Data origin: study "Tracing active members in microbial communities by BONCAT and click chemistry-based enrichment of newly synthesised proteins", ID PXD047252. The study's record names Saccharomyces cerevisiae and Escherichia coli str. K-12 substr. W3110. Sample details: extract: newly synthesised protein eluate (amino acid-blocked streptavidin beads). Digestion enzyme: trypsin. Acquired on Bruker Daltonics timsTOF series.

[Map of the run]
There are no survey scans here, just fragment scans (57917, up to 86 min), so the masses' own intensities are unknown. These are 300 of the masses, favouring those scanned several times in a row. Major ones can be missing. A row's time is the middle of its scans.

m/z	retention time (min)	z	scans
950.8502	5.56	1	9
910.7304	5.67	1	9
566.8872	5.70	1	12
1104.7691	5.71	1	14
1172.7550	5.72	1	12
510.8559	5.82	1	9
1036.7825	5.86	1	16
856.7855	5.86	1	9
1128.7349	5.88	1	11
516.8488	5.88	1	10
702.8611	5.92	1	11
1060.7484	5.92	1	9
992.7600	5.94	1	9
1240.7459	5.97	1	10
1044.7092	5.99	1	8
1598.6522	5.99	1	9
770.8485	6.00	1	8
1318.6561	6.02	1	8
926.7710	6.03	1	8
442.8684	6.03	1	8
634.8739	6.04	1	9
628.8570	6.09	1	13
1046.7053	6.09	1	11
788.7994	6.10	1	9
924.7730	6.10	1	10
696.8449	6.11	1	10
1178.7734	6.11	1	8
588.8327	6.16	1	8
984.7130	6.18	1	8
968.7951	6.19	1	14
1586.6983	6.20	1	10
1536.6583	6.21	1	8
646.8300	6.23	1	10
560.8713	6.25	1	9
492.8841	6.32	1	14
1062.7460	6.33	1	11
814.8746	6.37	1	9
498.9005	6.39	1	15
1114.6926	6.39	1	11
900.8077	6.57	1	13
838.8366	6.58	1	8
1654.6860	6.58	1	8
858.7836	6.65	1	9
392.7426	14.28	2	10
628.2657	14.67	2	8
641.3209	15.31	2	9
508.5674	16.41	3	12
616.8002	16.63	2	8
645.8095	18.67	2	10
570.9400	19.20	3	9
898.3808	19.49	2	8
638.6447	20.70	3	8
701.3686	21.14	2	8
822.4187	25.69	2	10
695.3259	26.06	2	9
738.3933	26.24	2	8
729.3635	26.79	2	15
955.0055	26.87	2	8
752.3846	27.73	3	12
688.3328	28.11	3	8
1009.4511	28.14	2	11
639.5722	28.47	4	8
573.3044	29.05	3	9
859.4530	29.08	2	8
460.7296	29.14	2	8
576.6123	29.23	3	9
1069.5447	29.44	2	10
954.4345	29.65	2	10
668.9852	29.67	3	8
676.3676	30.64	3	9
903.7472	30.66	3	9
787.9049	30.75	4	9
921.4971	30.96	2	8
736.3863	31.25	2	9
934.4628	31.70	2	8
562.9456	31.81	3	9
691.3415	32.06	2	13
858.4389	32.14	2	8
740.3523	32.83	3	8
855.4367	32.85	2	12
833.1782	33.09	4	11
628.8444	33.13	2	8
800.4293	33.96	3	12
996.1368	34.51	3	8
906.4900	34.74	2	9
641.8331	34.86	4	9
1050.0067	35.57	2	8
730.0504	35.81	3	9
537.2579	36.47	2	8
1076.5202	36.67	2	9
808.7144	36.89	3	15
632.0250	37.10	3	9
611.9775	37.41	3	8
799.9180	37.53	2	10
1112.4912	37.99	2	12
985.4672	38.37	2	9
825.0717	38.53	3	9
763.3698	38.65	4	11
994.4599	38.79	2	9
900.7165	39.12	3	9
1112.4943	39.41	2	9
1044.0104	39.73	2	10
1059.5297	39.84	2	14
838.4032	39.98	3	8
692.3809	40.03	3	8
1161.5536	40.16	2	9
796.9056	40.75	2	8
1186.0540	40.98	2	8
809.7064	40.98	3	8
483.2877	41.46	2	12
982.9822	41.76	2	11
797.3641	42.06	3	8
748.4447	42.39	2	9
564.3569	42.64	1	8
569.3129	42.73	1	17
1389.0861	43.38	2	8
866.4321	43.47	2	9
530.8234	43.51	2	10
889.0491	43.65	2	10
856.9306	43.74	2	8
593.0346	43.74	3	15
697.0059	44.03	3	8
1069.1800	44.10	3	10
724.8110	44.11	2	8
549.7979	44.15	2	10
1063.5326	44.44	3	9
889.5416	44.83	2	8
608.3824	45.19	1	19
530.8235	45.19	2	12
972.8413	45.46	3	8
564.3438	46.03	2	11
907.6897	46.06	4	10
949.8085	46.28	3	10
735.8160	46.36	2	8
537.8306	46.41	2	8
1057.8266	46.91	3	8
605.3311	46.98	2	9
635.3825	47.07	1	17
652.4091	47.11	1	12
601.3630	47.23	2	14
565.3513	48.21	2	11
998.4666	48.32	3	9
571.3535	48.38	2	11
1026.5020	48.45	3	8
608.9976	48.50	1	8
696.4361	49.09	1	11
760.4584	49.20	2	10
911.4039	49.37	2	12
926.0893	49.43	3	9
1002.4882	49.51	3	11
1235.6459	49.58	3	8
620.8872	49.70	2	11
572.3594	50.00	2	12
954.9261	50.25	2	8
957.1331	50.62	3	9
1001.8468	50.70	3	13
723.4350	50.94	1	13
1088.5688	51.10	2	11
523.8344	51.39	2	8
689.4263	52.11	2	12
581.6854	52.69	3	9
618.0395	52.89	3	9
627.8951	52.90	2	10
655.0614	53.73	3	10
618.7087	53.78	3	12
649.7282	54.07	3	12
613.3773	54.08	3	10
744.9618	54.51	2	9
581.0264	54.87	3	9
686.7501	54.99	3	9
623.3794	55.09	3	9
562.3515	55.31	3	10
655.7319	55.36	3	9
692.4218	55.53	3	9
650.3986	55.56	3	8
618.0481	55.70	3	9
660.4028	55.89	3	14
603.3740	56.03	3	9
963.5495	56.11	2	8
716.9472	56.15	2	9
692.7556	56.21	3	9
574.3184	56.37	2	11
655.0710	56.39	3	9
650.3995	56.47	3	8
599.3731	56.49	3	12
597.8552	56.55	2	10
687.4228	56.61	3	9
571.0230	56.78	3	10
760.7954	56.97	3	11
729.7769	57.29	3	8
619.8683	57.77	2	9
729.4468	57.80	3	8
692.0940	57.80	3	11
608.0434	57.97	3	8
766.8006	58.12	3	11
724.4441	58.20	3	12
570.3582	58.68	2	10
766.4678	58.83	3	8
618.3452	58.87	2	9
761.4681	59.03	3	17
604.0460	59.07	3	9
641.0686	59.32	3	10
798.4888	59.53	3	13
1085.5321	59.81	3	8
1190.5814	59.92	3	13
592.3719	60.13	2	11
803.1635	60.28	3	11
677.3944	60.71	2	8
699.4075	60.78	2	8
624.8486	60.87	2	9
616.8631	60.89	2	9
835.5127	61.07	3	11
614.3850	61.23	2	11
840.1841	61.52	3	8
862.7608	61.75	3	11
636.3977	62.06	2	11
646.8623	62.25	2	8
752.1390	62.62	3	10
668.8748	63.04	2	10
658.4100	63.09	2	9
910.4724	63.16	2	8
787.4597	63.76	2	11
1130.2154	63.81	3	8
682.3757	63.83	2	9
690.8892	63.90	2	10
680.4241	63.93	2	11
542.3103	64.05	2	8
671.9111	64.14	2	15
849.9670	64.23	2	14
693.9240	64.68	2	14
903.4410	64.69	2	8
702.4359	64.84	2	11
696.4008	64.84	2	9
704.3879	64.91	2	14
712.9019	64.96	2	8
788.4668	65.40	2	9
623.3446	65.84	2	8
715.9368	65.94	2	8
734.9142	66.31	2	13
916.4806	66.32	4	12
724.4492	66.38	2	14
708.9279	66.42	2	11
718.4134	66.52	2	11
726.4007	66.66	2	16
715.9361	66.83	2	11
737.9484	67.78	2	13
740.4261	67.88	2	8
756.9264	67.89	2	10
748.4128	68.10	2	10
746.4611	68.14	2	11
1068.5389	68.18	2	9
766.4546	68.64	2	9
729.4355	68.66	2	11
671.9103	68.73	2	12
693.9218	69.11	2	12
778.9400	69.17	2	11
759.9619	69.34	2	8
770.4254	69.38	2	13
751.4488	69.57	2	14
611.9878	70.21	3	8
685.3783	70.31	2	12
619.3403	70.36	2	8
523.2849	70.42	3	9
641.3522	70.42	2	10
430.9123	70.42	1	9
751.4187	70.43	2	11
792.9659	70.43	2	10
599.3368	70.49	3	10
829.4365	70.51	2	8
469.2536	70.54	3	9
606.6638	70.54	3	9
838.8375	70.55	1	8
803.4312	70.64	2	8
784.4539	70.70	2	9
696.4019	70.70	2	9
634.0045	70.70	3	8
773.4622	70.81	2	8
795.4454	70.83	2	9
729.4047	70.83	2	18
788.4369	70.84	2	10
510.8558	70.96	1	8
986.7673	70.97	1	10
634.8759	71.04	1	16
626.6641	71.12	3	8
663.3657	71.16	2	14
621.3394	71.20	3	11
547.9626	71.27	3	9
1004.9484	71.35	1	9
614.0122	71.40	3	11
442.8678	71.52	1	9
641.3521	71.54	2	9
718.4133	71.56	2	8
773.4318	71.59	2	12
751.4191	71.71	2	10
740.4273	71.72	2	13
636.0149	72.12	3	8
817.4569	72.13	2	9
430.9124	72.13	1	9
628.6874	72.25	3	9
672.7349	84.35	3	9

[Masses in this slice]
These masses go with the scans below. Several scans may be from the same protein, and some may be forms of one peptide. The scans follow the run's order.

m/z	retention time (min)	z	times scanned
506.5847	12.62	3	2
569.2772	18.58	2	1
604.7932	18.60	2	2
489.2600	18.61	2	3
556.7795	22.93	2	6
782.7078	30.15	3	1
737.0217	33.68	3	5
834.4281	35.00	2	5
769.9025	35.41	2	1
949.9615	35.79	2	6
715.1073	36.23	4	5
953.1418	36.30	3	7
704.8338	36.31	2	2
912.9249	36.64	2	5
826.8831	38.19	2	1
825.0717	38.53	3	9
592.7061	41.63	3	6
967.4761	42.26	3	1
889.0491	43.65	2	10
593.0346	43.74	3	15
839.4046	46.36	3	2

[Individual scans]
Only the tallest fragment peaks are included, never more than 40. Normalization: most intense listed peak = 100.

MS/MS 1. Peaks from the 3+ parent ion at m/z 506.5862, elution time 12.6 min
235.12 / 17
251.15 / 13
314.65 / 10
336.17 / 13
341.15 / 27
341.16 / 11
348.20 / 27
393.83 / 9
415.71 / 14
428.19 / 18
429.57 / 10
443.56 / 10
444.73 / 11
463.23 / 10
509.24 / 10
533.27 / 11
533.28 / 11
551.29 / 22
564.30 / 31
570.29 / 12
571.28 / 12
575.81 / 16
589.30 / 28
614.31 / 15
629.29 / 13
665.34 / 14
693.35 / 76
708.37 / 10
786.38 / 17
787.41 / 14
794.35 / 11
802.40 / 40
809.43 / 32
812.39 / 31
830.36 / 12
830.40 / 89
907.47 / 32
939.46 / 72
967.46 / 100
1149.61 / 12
Annotated peaks: y3 +HGQ = 341.15, y5 +PL = 551.29, b5 = 564.30, b6 +E = 693.35, b7 +H = 830.40, b7++ = 415.71, b8 +H = 967.46, b10++ +PL = 589.30, y6-NH3++ = 336.17, b7-H2O = 812.39, a6 = 665.34, a8 = 939.46, int(HP) = 235.12
Candidate peptides:
1. GVNRHEHHPLHGQ (80%)

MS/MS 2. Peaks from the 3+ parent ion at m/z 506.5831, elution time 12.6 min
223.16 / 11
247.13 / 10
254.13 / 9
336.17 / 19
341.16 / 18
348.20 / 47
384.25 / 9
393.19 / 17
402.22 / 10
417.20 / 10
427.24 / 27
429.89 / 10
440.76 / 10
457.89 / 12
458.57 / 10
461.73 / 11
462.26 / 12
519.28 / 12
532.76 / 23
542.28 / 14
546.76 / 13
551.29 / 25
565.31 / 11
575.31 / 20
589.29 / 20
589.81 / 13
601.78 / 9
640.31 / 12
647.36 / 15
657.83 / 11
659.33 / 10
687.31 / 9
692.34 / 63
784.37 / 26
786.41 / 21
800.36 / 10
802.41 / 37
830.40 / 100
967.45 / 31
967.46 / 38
Annotated peaks: y3 +HGQ = 341.16, y5 +PL = 551.29, b4 = 427.24, b7 +HEH = 830.40, b8 +H = 967.46, b9++ +P = 532.76, b10++ +L = 589.29, b11++ +H = 657.83, y6-NH3++ = 336.17, a7 = 802.41, int(HPL) = 348.20
Candidate peptides:
1. GVNRHEHHPLHGQ (98%)

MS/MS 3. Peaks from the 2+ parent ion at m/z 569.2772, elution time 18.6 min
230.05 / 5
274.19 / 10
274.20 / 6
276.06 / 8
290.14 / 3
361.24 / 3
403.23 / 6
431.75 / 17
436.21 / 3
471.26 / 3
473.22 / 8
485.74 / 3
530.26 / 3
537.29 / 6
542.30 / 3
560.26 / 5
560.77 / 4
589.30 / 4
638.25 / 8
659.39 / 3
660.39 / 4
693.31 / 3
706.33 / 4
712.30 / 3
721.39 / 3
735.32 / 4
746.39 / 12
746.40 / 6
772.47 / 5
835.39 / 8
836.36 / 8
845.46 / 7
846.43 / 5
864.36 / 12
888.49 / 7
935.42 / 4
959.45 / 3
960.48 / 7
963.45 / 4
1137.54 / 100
Annotated peaks: y2 +VR = 274.19, y3 +E = 403.23, y7++ = 431.75, b2 +C(cam)D = 276.06, b6 = 735.32, b7 +E = 864.36, b8 +V = 963.45, y4-NH3 = 542.30, y6-NH3 = 746.39, y7-NH3 = 845.46, y8-NH3 = 960.48, b8-H2O++ = 473.22, parent-NH3++ = 560.77, parent = 1137.54
Candidate peptides:
1. C(cam)DVGFREVR (98%)

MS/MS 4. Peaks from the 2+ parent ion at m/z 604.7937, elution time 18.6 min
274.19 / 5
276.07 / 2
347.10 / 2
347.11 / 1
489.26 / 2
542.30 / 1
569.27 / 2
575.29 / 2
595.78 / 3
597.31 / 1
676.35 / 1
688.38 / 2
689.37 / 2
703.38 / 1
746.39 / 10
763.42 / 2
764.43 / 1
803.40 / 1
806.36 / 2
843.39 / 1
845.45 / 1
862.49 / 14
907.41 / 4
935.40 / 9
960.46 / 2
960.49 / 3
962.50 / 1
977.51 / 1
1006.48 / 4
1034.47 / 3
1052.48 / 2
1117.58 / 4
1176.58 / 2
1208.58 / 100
Relative to scan 3, the neutral mass is about 71.03 Da heavier. The peaks in common include that scan's y2. Shifted by that mass: scan 3's b2 to 347.10 (b3 here), b6 to 806.36 (b7 here), b7 to 935.40 (b8 here), b8 to 1034.47 (b9 here).
Annotated peaks: y2 +VR = 274.19, y6 = 763.42, y7 +V = 862.49, y8 +D = 977.51, y8++ = 489.26, y9++ +C(cam) = 569.27, b3 +AC(cam)D = 347.10, b7 = 806.36, b8 +E = 935.40, b9 +V = 1034.47, y4-NH3 = 542.30, y5-H2O = 688.38, y5-NH3 = 689.37, y6-NH3 = 746.39, y7-NH3 = 845.45, y8-NH3 = 960.49, a8 = 907.41, a9 = 1006.48, parent-H2O++ = 595.78, parent = 1208.58, y6 isotope = 764.43
Candidate peptides:
1. AC(cam)DVGFREVR (99%)

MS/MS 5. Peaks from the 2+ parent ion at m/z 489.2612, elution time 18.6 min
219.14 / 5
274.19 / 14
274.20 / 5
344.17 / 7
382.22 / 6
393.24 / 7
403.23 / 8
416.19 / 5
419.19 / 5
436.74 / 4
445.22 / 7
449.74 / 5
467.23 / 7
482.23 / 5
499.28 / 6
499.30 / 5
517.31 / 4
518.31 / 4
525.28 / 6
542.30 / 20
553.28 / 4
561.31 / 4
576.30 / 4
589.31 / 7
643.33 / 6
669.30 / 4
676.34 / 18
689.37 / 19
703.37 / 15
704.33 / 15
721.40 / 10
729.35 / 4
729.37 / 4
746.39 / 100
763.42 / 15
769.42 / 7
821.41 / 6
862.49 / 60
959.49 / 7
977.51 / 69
Relative to scan 3, this peptide measures about 160.03 Da lighter. Shared peaks include scan 3's y2 and y3. Moved by the same mass: that scan's b7 to 704.33 (b6 here).
Annotated peaks: y2 +VR = 274.19, y3 +E = 403.23, y6 +GFR = 763.42, y7 +V = 862.49, b4 = 419.19, b6 +RE = 704.33, y4-NH3 = 542.30, y5-NH3 = 689.37, y6-NH3 = 746.39, a6 = 676.34, parent = 977.51
Candidate peptides:
1. DVGFREVR (98%)

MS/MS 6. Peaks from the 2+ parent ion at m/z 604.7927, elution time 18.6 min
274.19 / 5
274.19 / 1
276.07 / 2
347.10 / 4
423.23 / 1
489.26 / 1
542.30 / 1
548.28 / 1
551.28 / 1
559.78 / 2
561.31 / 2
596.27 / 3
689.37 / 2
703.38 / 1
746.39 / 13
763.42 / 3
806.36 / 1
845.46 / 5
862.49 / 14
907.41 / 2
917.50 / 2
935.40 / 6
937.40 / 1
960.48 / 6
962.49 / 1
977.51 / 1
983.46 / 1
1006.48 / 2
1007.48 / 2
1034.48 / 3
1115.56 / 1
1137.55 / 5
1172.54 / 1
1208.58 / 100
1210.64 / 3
Same precursor as scan 4 and at about the same time. Recurring here: that scan's b7, b8, b9, y2, y6, y7, y8 and y8++.
Annotated peaks: y2 +VR = 274.19, y6 = 763.42, y7 +V = 862.49, y8 +D = 977.51, y8++ = 489.26, y9 +C(cam) = 1137.55, b3 +AC(cam)D = 347.10, b7 = 806.36, b8 +E = 935.40, b9 +V = 1034.48, y4-NH3 = 542.30, y5-NH3 = 689.37, y6-NH3 = 746.39, y7-NH3 = 845.46, y7-NH3++ = 423.23, y8-NH3 = 960.48, a8 = 907.41, a9 = 1006.48, parent-NH3++ = 596.27, parent = 1208.58
Candidate peptides:
1. AC(cam)DVGFREVR (99%)

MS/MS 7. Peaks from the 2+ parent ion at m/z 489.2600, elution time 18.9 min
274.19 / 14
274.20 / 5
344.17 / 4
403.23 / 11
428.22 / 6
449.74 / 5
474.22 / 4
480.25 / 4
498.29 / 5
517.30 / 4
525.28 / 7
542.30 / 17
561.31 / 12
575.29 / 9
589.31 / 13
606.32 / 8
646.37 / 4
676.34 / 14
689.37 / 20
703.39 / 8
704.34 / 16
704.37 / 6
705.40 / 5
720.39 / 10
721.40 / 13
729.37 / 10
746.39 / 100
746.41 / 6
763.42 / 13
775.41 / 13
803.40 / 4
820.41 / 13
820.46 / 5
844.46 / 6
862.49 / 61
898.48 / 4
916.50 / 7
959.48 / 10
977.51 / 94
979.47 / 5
The same precursor as scan 5 and at about the same time. Shared peaks include that scan's b6, y2, y3, y6 and y7.
Annotated peaks: y2 +VR = 274.19, y3 +E = 403.23, y6 +GFR = 763.42, y7 +V = 862.49, b5 = 575.29, b6 +E = 704.34, b7 +V = 803.40, y4-NH3 = 542.30, y5-NH3 = 689.37, y6-NH3 = 746.39, y7-H2O = 844.46, a6 = 676.34, a7 = 775.41, parent-H2O++ = 480.25, parent = 977.51
Candidate peptides:
1. DVGFREVR (98%)

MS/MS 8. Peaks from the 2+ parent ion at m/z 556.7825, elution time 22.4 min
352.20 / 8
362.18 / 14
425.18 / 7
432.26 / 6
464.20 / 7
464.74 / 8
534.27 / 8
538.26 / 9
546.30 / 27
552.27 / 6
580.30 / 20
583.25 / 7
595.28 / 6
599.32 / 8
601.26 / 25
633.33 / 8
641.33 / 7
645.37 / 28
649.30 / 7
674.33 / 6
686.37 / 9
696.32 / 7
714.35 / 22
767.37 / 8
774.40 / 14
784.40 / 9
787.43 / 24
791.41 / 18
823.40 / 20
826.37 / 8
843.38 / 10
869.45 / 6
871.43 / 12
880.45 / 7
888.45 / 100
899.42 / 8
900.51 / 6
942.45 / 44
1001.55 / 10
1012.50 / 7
Annotated peaks: y5 = 464.20, y6 +H = 601.26, y7 +L = 714.35, y8 +E = 843.38, y9 +V = 942.45, y6-H2O = 583.25, y7-H2O = 696.32, int(LHT) = 352.20, int(HTAD) = 425.18
Candidate peptides:
1. AVVELHTADGT (99%)

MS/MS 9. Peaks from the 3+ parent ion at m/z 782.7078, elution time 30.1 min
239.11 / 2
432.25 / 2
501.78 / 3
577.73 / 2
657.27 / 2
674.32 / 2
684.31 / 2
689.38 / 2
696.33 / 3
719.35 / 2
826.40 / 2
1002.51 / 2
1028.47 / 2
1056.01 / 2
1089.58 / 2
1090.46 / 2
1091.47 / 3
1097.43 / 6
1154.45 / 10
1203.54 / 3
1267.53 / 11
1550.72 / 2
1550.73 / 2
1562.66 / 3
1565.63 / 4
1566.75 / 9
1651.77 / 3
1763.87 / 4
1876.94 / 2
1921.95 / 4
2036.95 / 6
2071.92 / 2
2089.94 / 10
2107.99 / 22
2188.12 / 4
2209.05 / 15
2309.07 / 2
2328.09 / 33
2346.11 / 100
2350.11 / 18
Annotated peaks: y15 = 1763.87, y17 +GT = 1921.95, y18 +D = 2036.95, y19 +A = 2107.99, y20 +T = 2209.05, b2 +HT = 239.11, b7 = 696.33, y5-NH3 = 689.38, b19-NH3++ = 1028.47, parent = 2346.11
Candidate peptides:
1. HTADGTLIEAEAC(cam)DVGFREVR (65%)

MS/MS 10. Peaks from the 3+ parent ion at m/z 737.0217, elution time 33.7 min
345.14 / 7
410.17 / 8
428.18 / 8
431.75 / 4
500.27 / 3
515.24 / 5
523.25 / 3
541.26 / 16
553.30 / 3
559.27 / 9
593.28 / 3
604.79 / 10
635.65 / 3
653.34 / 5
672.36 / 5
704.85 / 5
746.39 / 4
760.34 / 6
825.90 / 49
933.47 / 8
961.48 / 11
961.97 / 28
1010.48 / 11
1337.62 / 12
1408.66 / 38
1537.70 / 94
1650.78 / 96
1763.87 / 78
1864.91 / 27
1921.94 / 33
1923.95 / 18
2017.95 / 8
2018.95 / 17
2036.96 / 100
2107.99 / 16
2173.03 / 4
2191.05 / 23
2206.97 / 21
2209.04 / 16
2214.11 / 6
Annotated peaks: y7++ = 431.75, y10++ +AC(cam)D = 604.79, y11 +E = 1337.62, y12 +A = 1408.66, y13 +E = 1537.70, y14 +I = 1650.78, y14++ = 825.90, y15 +L = 1763.87, y16 +T = 1864.91, y17 +G = 1921.94, y18 +D = 2036.96, y19 +A = 2107.99, b4 = 345.14, b6 +TL = 559.27, b7 +I = 672.36, y6-NH3 = 746.39, y13-H2O++ = 760.34, y18-H2O = 2018.95, y18-NH3++ = 1010.48, b5-H2O = 428.18, b6-H2O = 541.26, parent = 2209.04
Candidate peptides:
1. TADGTLIEAEAC(cam)DVGFREVR (99%)

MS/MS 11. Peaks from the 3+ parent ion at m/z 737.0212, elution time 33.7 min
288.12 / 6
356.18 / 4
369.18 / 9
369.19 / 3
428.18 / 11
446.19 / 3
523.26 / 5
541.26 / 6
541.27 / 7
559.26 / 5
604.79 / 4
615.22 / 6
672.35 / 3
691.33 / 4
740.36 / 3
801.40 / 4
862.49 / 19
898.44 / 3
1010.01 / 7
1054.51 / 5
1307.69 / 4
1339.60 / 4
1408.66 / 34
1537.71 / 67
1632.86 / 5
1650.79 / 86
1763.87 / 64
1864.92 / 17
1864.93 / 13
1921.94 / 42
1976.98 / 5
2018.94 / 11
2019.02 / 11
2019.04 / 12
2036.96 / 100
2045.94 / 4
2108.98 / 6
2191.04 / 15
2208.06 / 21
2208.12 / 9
Same precursor as scan 10 and at about the same time. Recurring here: scan 10's y10++, y12, y13, y14, y15, y16, y17 and y18.
Annotated peaks: y7 = 862.49, y10++ +AC(cam)D = 604.79, y12 +AE = 1408.66, y13 +E = 1537.71, y14 +I = 1650.79, y15 +L = 1763.87, y16 +T = 1864.92, y17 +G = 1921.94, y18 +D = 2036.96, y19++ +A = 1054.51, b3 +TAD = 288.12, b5 +GT = 446.19, b6 +L = 559.26, b7 +I = 672.35, b8 +E = 801.40, y18-H2O = 2018.94, b5-H2O = 428.18, b6-H2O = 541.26
Candidate peptides:
1. TADGTLIEAEAC(cam)DVGFREVR (99%)

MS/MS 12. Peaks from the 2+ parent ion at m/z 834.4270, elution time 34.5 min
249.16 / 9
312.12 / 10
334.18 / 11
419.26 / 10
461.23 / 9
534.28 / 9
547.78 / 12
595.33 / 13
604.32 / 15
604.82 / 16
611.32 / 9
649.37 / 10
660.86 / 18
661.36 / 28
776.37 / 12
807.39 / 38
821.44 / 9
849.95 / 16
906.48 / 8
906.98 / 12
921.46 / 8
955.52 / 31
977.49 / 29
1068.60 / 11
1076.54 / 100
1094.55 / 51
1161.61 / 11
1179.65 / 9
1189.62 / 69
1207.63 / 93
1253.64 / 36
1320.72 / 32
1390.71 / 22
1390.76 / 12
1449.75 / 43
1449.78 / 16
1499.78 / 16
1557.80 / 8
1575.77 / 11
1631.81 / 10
Annotated peaks: y4 = 461.23, b6 = 649.37, b8 +TA = 821.44, b11 +DGT = 1094.55, b11++ = 547.78, b12 +L = 1207.63, b12++ = 604.32, b13 +I = 1320.72, b13++ = 660.86, b14 +E = 1449.75, b11-H2O = 1076.54, b12-H2O = 1189.62, b12-H2O++ = 595.33, b12++ isotope = 604.82, b13++ isotope = 661.36
Candidate peptides:
1. AVVELHTADGTLIEAE (90%)

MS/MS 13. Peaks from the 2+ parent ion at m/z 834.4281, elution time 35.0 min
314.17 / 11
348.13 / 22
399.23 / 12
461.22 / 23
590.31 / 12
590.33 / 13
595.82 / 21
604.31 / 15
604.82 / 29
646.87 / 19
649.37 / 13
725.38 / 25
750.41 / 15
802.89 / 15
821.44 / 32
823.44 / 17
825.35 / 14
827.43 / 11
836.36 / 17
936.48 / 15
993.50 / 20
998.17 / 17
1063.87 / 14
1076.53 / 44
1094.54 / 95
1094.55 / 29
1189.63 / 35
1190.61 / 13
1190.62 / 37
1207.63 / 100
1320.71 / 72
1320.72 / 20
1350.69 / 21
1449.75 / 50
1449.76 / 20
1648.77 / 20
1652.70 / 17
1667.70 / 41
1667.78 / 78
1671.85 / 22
Same precursor as scan 12 and at about the same time. The peaks in common include that scan's b6, b8, b11, b12, b12++, b13, b14 and y4.
Annotated peaks: y3 +EAE = 348.13, y4 +I = 461.22, b4 = 399.23, b6 +LH = 649.37, b7 +T = 750.41, b8 +A = 821.44, b9 +D = 936.48, b10 +G = 993.50, b11 +T = 1094.55, b12 +L = 1207.63, b12++ = 604.31, b13 +I = 1320.72, b14 +E = 1449.76, b14++ = 725.38, b11-H2O = 1076.53, b12-H2O = 1189.63, b12-H2O isotope = 1190.62
Candidate peptides:
1. AVVELHTADGTLIEAE (99%)

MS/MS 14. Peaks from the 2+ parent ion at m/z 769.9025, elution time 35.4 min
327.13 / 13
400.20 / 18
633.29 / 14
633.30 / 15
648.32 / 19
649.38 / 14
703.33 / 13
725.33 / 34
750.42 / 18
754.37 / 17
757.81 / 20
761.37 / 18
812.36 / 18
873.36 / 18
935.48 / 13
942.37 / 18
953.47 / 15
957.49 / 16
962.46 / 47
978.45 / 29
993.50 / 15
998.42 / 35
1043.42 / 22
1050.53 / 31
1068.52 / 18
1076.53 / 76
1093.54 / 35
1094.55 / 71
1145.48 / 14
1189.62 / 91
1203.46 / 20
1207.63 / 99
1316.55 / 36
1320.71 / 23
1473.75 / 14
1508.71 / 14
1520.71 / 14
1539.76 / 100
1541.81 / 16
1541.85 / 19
Compared with scan 12, the neutral mass is about 129.05 Da lighter. Recurring here: that scan's b11, b12 and b13.
Annotated peaks: b7 = 750.42, b10 +ADG = 993.50, b11 +T = 1094.55, b12 +L = 1207.63, b13 +I = 1320.71, b11-H2O = 1076.53, b12-H2O = 1189.62
Candidate peptides:
1. AVVELHTADGTLIEA (75%)

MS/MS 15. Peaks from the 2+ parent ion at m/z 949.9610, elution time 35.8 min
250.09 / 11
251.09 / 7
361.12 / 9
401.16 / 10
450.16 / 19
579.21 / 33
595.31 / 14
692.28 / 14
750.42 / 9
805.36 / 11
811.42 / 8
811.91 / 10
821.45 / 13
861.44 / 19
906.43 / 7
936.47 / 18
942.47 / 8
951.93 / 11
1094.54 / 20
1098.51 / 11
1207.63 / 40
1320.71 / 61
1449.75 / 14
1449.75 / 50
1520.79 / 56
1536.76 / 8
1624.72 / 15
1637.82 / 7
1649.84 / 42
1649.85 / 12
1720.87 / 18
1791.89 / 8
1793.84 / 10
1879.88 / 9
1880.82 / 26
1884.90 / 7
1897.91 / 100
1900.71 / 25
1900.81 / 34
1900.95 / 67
Against scan 13, this peptide measures about 231.07 Da heavier. The peaks in common include that scan's b8, b9, b11, b12, b13 and b14. Moved by the same mass: that scan's y3 to 579.21 (y5 here), y4 to 692.28 (y6 here).
Annotated peaks: y2 +AC(cam) = 250.09, y4 +AE = 450.16, y5 +E = 579.21, y6 +I = 692.28, y7 +L = 805.36, y8 +T = 906.43, b8 = 821.45, b9 +D = 936.47, b11 +GT = 1094.54, b12 +L = 1207.63, b13 +I = 1320.71, b14 +E = 1449.75, b15 +A = 1520.79, b16 +E = 1649.84, b17 +A = 1720.87, y3-H2O = 361.12, b12-H2O++ = 595.31, int(EAEA) = 401.16
Candidate peptides:
1. AVVELHTADGTLIEAEAC(cam) (99%)

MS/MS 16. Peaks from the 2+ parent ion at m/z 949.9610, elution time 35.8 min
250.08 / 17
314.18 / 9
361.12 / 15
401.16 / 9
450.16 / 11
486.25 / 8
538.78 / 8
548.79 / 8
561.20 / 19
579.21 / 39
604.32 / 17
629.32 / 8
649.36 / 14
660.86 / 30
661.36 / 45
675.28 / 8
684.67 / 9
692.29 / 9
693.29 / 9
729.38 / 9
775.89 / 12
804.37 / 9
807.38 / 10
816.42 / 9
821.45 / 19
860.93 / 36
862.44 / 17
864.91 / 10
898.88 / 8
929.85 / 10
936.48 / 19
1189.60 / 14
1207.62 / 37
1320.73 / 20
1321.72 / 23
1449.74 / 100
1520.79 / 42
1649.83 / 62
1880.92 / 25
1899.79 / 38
The same precursor as scan 15 and at about the same time. Shared peaks include scan 15's b13, b14, b15, b16, y2, y4, y5 and y6.
Annotated peaks: y2 +AC(cam) = 250.08, y4 +AE = 450.16, y5 +E = 579.21, y6 +I = 692.29, y16++ = 864.91, b6 = 649.36, b8 +TA = 821.45, b9 +D = 936.48, b12 +GTL = 1207.62, b12++ = 604.32, b13 +I = 1320.73, b13++ = 660.86, b14 +E = 1449.74, b15 +A = 1520.79, b16 +E = 1649.83, b17++ +A = 860.93, y3-H2O = 361.12, y5-H2O = 561.20, b11-H2O++ = 538.78, b12-H2O = 1189.60, b16-H2O++ = 816.42, int(EAEA) = 401.16, b13++ isotope = 661.36
Candidate peptides:
1. AVVELHTADGTLIEAEAC(cam) (99%)

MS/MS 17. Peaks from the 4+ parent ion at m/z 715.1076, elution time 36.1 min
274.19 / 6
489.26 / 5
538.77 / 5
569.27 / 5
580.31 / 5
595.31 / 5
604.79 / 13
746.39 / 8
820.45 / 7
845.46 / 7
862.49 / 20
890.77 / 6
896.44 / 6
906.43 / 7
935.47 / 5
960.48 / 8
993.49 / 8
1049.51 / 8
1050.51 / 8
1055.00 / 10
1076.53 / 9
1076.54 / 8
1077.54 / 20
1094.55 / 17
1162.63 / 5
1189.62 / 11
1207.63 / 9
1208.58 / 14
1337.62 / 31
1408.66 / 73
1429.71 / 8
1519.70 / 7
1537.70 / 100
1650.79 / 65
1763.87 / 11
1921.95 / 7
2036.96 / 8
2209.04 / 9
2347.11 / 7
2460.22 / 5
Relative to scan 10, this peptide measures about 648.36 Da heavier. Shared peaks include that scan's y10++, y11, y12, y13, y14, y15, y17 and y18. Shifted by that mass: scan 10's b4 to 993.49 (b10 here), b6 to 1207.63 (b12 here).
Annotated peaks: y2 +VR = 274.19, y7 = 862.49, y8++ +D = 489.26, y9++ +C(cam) = 569.27, y10 +A = 1208.58, y10++ = 604.79, y11 +E = 1337.62, y12 +A = 1408.66, y13 +E = 1537.70, y14 +I = 1650.79, y15 +L = 1763.87, y17 +GT = 1921.95, y18 +D = 2036.96, y20 +TA = 2209.04, y24+++ = 896.44, b10 = 993.49, b11 +T = 1094.55, b12 +L = 1207.63, y6-NH3 = 746.39, y7-NH3 = 845.46, y8-NH3 = 960.48, y13-H2O = 1519.70, b11-H2O = 1076.54, b11-H2O++ = 538.77, b12-H2O = 1189.62, b12-H2O++ = 595.31
Candidate peptides:
1. AVVELHTADGTLIEAEAC(cam)DVGFREVR (99%)

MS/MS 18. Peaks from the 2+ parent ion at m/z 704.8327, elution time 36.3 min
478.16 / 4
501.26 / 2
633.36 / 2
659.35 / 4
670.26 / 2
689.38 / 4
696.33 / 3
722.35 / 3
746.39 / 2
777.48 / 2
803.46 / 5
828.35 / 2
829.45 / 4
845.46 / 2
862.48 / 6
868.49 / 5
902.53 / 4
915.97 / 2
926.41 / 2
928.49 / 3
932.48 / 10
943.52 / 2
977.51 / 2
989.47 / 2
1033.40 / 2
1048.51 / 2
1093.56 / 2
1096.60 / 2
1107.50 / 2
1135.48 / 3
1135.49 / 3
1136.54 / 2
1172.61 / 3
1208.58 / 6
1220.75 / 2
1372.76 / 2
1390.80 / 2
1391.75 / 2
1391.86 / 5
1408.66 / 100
Compared with scan 4, the neutral mass is about 200.08 Da heavier. Recurring here: that scan's y7 and y8. Moved by the same mass: scan 4's b8 to 1135.49 (b10 here).
Annotated peaks: y7 = 862.48, y8 +D = 977.51, y10 +AC(cam) = 1208.58, b10 = 1135.49, y5-NH3 = 689.38, y6-NH3 = 746.39, y7-NH3 = 845.46, parent-NH3++ = 696.33, parent = 1408.66
Candidate peptides:
1. AEAC(cam)DVGFREVR (85%)

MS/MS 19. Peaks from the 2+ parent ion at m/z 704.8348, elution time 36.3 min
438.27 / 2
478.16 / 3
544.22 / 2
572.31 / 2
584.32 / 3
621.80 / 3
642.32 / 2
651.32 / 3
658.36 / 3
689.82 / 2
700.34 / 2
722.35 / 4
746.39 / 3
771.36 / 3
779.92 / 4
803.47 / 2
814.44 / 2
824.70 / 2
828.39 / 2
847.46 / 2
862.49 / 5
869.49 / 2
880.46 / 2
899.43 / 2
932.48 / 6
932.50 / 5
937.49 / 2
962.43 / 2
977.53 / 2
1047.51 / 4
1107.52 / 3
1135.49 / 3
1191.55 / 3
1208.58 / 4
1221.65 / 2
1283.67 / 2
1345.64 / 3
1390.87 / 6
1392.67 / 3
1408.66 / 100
The same precursor as scan 18 and at about the same time. The peaks in common include that scan's b10, y7, y8 and y10.
Annotated peaks: y7 = 862.49, y8 +D = 977.53, y10 +AC(cam) = 1208.58, b10 = 1135.49, y6-NH3 = 746.39, y10-NH3 = 1191.55, parent = 1408.66
Candidate peptides:
1. AEAC(cam)DVGFREVR (80%)

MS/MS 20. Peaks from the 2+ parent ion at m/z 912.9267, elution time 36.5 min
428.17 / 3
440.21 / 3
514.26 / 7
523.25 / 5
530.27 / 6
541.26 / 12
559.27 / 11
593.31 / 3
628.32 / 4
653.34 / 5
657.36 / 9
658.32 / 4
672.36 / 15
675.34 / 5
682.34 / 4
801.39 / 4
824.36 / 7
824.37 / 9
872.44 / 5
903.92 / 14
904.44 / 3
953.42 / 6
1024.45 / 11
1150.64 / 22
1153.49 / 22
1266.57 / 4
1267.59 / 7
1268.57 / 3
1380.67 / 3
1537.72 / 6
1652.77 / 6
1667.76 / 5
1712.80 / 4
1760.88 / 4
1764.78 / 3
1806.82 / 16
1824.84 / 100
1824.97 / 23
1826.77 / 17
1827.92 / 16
Against scan 11, the neutral mass is about 384.20 Da lighter. Recurring here: that scan's b6, b7 and b8. Shifted by that mass: that scan's y12 to 1024.45 (y9 here), y13 to 1153.49 (y10 here), y14 to 1266.57 (y11 here), y17 to 1537.72 (y14 here), y18 to 1652.77 (y15 here).
Annotated peaks: y5 = 593.31, y7 +AC(cam) = 824.37, y8 +E = 953.42, y9 +A = 1024.45, y10 +E = 1153.49, y11 +I = 1266.57, y14 +GTL = 1537.72, y15 +D = 1652.77, b6 = 559.27, b7 +I = 672.36, b8 +E = 801.39, b9 +A = 872.44, b5-H2O = 428.17, b6-H2O = 541.26, parent-H2O++ = 903.92, parent = 1824.84, y11 isotope = 1267.59
Candidate peptides:
1. TADGTLIEAEAC(cam)DVGFR (99%)

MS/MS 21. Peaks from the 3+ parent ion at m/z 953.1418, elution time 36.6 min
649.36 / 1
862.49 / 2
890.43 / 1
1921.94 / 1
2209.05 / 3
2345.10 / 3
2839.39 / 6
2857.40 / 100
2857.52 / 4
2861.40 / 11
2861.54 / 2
The same neutral mass as scan 17, at another charge. Recurring here: scan 17's y7, y17 and y20.
Annotated peaks: y7 = 862.49, y17 = 1921.94, y20 +TAD = 2209.05, b6 = 649.36, parent = 2857.40
Candidate peptides:
1. AVVELHTADGTLIEAEAC(cam)DVGFREVR (60%)

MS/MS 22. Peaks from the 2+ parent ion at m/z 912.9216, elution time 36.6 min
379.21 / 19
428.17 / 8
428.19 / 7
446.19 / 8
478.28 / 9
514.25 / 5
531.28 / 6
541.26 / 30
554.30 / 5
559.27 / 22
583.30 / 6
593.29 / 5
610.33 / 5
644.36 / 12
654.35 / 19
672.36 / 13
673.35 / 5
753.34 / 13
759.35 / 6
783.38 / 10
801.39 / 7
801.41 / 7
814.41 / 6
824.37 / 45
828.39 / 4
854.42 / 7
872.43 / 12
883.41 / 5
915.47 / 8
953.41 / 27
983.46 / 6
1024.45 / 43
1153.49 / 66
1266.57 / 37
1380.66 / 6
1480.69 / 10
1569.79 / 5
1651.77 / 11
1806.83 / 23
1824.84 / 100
The same precursor as scan 20 and at about the same time. Shared peaks include scan 20's b7, b8, b9, y7, y8, y9, y10 and y11.
Annotated peaks: y3 +GFR = 379.21, y4 +V = 478.28, y6 +C(cam)D = 753.34, y7 +A = 824.37, y8 +E = 953.41, y9 +A = 1024.45, y10 +E = 1153.49, y11 +I = 1266.57, y13 +TL = 1480.69, b5 = 446.19, b6 +L = 559.27, b7 +I = 672.36, b8 +E = 801.39, b9 +A = 872.43, b6-H2O = 541.26, b7-H2O = 654.35, b8-H2O = 783.38, b9-H2O = 854.42, b10-H2O = 983.46, a6 = 531.28, a7 = 644.36, parent = 1824.84
Candidate peptides:
1. TADGTLIEAEAC(cam)DVGFR (99%)

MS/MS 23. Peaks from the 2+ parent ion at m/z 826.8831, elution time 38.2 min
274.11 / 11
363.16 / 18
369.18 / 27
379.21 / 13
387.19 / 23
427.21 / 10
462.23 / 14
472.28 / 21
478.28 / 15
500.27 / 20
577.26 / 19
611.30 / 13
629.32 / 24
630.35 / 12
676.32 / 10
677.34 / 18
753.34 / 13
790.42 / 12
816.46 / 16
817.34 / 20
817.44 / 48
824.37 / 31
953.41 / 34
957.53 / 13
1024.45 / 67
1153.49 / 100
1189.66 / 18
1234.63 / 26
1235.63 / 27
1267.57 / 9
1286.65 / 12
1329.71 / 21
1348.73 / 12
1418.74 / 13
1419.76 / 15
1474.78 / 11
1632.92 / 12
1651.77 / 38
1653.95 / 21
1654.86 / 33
Against scan 22, the neutral mass is about 172.08 Da lighter. Recurring here: that scan's y3, y4, y6, y7, y8, y9 and y10. Shifted by that mass: that scan's b6 to 387.19 (b4 here), b7 to 500.27 (b5 here), b8 to 629.32 (b6 here).
Annotated peaks: y3 +GFR = 379.21, y4 +V = 478.28, y6 +C(cam)D = 753.34, y7 +A = 824.37, y8 +E = 953.41, y9 +A = 1024.45, y10 +E = 1153.49, y10++ = 577.26, b3 +DGT = 274.11, b4 +L = 387.19, b5 +I = 500.27, b6 +E = 629.32, b4-H2O = 369.18, b6-H2O = 611.30, a5 = 472.28
Candidate peptides:
1. DGTLIEAEAC(cam)DVGFR (99%)

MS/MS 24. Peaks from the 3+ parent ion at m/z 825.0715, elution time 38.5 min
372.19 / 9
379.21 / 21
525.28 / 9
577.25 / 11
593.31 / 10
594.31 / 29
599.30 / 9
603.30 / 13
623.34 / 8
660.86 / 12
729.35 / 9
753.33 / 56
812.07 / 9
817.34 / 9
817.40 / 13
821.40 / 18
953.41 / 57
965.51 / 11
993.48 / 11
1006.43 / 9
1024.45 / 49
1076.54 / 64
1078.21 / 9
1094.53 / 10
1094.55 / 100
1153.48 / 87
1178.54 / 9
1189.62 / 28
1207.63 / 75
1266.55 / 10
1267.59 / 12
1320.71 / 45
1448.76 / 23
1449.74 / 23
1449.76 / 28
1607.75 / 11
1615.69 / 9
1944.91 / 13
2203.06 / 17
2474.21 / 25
Compared with scan 17, this peptide measures about 384.21 Da lighter. Shared peaks include scan 17's b11 and b12. Shifted by that mass: that scan's y11 to 953.41 (y8 here), y12 to 1024.45 (y9 here), y13 to 1153.48 (y10 here).
Annotated peaks: y3 +GFR = 379.21, y5 +DV = 593.31, y6 +C(cam) = 753.33, y8 +EA = 953.41, y9 +A = 1024.45, y10 +E = 1153.48, y10++ = 577.25, b11 = 1094.55, b12 +L = 1207.63, b13 +I = 1320.71, b13++ = 660.86, b14 +E = 1449.76, b21++ = 1076.54, y9-H2O = 1006.43, y18-NH3 = 1944.91, b12-H2O = 1189.62
Candidate peptides:
1. AVVELHTADGTLIEAEAC(cam)DVGFR (90%)

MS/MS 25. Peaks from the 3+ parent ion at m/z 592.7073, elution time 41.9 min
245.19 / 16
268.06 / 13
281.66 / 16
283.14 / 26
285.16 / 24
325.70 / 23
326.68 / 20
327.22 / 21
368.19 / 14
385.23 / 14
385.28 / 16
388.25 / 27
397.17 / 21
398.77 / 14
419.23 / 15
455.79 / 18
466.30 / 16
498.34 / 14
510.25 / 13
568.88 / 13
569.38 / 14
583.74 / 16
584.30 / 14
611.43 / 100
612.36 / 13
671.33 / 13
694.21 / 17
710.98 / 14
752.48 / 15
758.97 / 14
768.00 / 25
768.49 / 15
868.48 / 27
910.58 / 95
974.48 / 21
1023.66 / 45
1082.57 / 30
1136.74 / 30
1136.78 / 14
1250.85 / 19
Annotated peaks: y5 = 611.43, y7++ +GK = 398.77, y8 +N = 910.58, y8++ = 455.79, y9 +L = 1023.66, y10 +L = 1136.74, y10++ = 568.88, y14-NH3++ = 758.97, b4-NH3 = 397.17, b5-NH3 = 510.25, y10++ isotope = 569.38
Candidate peptides:
1. IENGLLLLNGKPLLIR (90%)

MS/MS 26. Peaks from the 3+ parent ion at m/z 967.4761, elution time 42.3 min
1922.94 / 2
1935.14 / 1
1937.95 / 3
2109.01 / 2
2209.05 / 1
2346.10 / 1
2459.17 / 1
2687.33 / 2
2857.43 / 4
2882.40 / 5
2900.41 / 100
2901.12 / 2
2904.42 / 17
Annotated peaks: -
Candidate peptides: no peptide assigned

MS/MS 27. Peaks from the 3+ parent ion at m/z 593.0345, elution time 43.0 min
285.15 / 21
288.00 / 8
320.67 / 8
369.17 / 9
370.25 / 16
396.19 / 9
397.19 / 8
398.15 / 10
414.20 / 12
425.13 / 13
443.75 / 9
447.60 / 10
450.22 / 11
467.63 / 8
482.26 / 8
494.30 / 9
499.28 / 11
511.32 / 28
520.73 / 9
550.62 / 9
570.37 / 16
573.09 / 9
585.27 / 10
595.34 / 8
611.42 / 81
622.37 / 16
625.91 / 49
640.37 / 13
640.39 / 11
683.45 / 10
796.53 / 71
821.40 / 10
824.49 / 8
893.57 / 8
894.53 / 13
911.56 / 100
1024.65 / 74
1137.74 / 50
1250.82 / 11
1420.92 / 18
Against scan 25, the neutral mass is about 0.98 Da heavier. The peaks in common include scan 25's y5. Moved by the same mass: scan 25's y8 to 911.56, y9 to 1024.65, y10 to 1137.74.
Annotated peaks: y5 = 611.42, y7 +GK = 796.53, y8 +N(deam) = 911.56, y9 +L = 1024.65, y10 +L = 1137.74, y11 +L = 1250.82, y11++ = 625.91, y13 +GL = 1420.92, b4 = 414.20, b6 +LL = 640.37, y8-NH3 = 894.53, b4-H2O = 396.19, b6-H2O = 622.37, int(NGL) = 285.15
Candidate peptides:
1. IENGLLLLN(deam)GKPLLIR (99%)

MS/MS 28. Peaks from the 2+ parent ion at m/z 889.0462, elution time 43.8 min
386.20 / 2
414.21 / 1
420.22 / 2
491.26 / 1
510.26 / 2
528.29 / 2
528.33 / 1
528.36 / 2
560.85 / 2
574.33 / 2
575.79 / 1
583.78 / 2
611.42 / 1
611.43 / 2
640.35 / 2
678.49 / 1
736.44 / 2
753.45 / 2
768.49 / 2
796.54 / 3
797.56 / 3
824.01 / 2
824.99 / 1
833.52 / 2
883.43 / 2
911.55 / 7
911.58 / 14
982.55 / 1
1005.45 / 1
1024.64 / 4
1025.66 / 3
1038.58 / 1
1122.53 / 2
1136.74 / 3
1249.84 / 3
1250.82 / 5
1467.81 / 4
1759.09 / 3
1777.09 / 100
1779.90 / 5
Same neutral mass as scan 27, in a different charge state. Shared peaks include that scan's b4, y5, y7, y8, y9 and y11.
Annotated peaks: y5 = 611.42, y7 +GK = 796.54, y8 +N(deam) = 911.58, y9 +L = 1024.64, y11 +LL = 1250.82, b4 = 414.21, b7 +LLL = 753.45, b10 +LN(deam)G = 1038.58, y10-NH3++ = 560.85, y15-NH3++ = 824.01, b5-NH3 = 510.26, b14-H2O++ = 736.44, a4 = 386.20, parent = 1777.09
Candidate peptides:
1. IENGLLLLN(deam)GKPLLIR (90%)

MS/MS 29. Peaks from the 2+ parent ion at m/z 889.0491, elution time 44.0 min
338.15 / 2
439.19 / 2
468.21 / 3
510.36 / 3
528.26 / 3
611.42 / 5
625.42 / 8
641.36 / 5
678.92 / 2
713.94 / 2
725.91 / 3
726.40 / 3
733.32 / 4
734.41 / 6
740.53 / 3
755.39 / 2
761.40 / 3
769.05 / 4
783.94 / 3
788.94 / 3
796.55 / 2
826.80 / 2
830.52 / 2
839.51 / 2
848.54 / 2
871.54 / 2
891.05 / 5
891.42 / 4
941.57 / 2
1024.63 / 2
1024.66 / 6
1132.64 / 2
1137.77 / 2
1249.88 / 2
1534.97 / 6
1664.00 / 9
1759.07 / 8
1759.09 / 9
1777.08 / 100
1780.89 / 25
Annotated peaks: y5 = 611.42, y7 +GK = 796.55, y11++ = 625.42, y14 +N(deam)GL = 1534.97, y15 +E = 1664.00, b5 = 528.26, b6 +L = 641.36, parent = 1777.08
Candidate peptides:
1. IEN(deam)GLLLLNGKPLLIR (65%)

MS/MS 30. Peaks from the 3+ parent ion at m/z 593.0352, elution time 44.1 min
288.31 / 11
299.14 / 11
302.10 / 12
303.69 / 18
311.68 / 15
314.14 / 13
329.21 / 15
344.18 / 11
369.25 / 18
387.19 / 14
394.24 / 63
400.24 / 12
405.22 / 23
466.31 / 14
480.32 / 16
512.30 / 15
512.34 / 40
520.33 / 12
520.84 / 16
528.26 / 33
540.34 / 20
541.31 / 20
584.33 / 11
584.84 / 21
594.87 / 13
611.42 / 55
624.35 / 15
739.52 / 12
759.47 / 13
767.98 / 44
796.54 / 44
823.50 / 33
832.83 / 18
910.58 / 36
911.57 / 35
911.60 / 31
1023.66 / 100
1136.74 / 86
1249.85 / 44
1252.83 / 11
Relative to scan 25, this peptide measures about 0.98 Da heavier. The peaks in common include that scan's y5, y8, y9 and y10.
Annotated peaks: y5 = 611.42, y6 +K = 739.52, y7 +G = 796.54, y8 +N = 910.58, y9 +L = 1023.66, y9++ = 512.34, y10 +L = 1136.74, y11 +L = 1249.85, y14++ +N(deam)GL = 767.98, b5 = 528.26, y14-NH3++ = 759.47, y15-H2O++ = 823.50
Candidate peptides:
1. IEN(deam)GLLLLNGKPLLIR (95%)

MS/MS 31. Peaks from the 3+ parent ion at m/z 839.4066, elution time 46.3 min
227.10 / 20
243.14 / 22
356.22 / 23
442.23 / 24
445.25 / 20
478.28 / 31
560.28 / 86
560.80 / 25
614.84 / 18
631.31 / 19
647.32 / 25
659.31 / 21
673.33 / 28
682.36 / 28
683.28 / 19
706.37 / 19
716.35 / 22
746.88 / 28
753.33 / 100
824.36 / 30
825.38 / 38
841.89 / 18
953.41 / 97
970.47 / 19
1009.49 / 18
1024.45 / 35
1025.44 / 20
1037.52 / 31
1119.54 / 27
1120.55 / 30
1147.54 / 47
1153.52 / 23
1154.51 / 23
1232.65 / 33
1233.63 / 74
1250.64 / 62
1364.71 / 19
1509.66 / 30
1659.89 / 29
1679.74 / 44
Annotated peaks: y4 = 478.28, y6 +C(cam)D = 753.33, y7 +A = 824.36, y8 +E = 953.41, y9 +A = 1024.45, b4 = 442.23, b12 = 1250.64, b13++ +I = 682.36, b14++ +E = 746.88, b11-H2O = 1119.54, b11-H2O++ = 560.28, b12-H2O = 1232.65, int(LIE) = 356.22, b11-H2O isotope = 1120.55
Candidate peptides:
1. (carb)-AVVELHTADGTLIEAEAC(cam)DVGFR (30%)

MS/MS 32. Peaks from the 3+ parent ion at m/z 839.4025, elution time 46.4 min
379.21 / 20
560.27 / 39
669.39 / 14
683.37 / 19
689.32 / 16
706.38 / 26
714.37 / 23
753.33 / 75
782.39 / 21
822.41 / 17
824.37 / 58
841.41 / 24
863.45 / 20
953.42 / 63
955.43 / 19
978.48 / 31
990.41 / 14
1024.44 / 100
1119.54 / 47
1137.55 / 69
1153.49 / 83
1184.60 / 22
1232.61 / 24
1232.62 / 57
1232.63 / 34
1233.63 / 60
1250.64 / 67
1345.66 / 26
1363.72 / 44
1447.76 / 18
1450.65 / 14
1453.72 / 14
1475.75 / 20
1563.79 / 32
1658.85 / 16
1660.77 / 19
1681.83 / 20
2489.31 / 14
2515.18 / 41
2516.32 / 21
Annotated peaks: -
Candidate peptides: no confident match

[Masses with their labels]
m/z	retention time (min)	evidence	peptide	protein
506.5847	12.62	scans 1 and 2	GVNRHEHHPLHGQ	lacZ
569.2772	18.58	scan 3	C(cam)DVGFREVR	lacZ
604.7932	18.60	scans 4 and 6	AC(cam)DVGFREVR	lacZ
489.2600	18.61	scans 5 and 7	DVGFREVR	lacZ
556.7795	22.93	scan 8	AVVELHTADGT	lacZ
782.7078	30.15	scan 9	HTADGTLIEAEAC(cam)DVGFREVR (uncertain)	lacZ, if the peptide is right
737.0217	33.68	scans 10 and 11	TADGTLIEAEAC(cam)DVGFREVR	lacZ
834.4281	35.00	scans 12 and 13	AVVELHTADGTLIEAE	lacZ
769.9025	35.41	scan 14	AVVELHTADGTLIEA (uncertain)	lacZ, if the peptide is right
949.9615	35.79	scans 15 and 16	AVVELHTADGTLIEAEAC(cam)	lacZ
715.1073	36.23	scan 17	AVVELHTADGTLIEAEAC(cam)DVGFREVR	lacZ
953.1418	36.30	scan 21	AVVELHTADGTLIEAEAC(cam)DVGFREVR (uncertain)	lacZ, if the peptide is right
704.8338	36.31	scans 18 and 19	AEAC(cam)DVGFREVR	lacZ
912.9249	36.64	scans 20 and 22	TADGTLIEAEAC(cam)DVGFR	lacZ
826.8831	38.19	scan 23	DGTLIEAEAC(cam)DVGFR	lacZ
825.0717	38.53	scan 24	AVVELHTADGTLIEAEAC(cam)DVGFR	lacZ
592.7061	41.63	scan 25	IENGLLLLNGKPLLIR	lacZ
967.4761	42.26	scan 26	unknown	-
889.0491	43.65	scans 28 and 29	IENGLLLLN(deam)GKPLLIR	lacZ
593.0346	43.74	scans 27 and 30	IENGLLLLN(deam)GKPLLIR	lacZ
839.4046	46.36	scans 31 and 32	(carb)-AVVELHTADGTLIEAEAC(cam)DVGFR (only a guess)	lacZ, if the peptide is right

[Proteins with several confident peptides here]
- Scans 2, 3, 4, 5, 6, 7, 8, 10, 11, 12, 13, 15, 16, 17, 18, 20, 22, 23, 24, 25, 27, 28 and 30: 14 peptides of Beta-galactosidase (lacZ, P00722). These scans cover residues 312-366 of its 1024 residues. Scans 1, 9, 14, 19, 21, 29 and 31 may belong here too.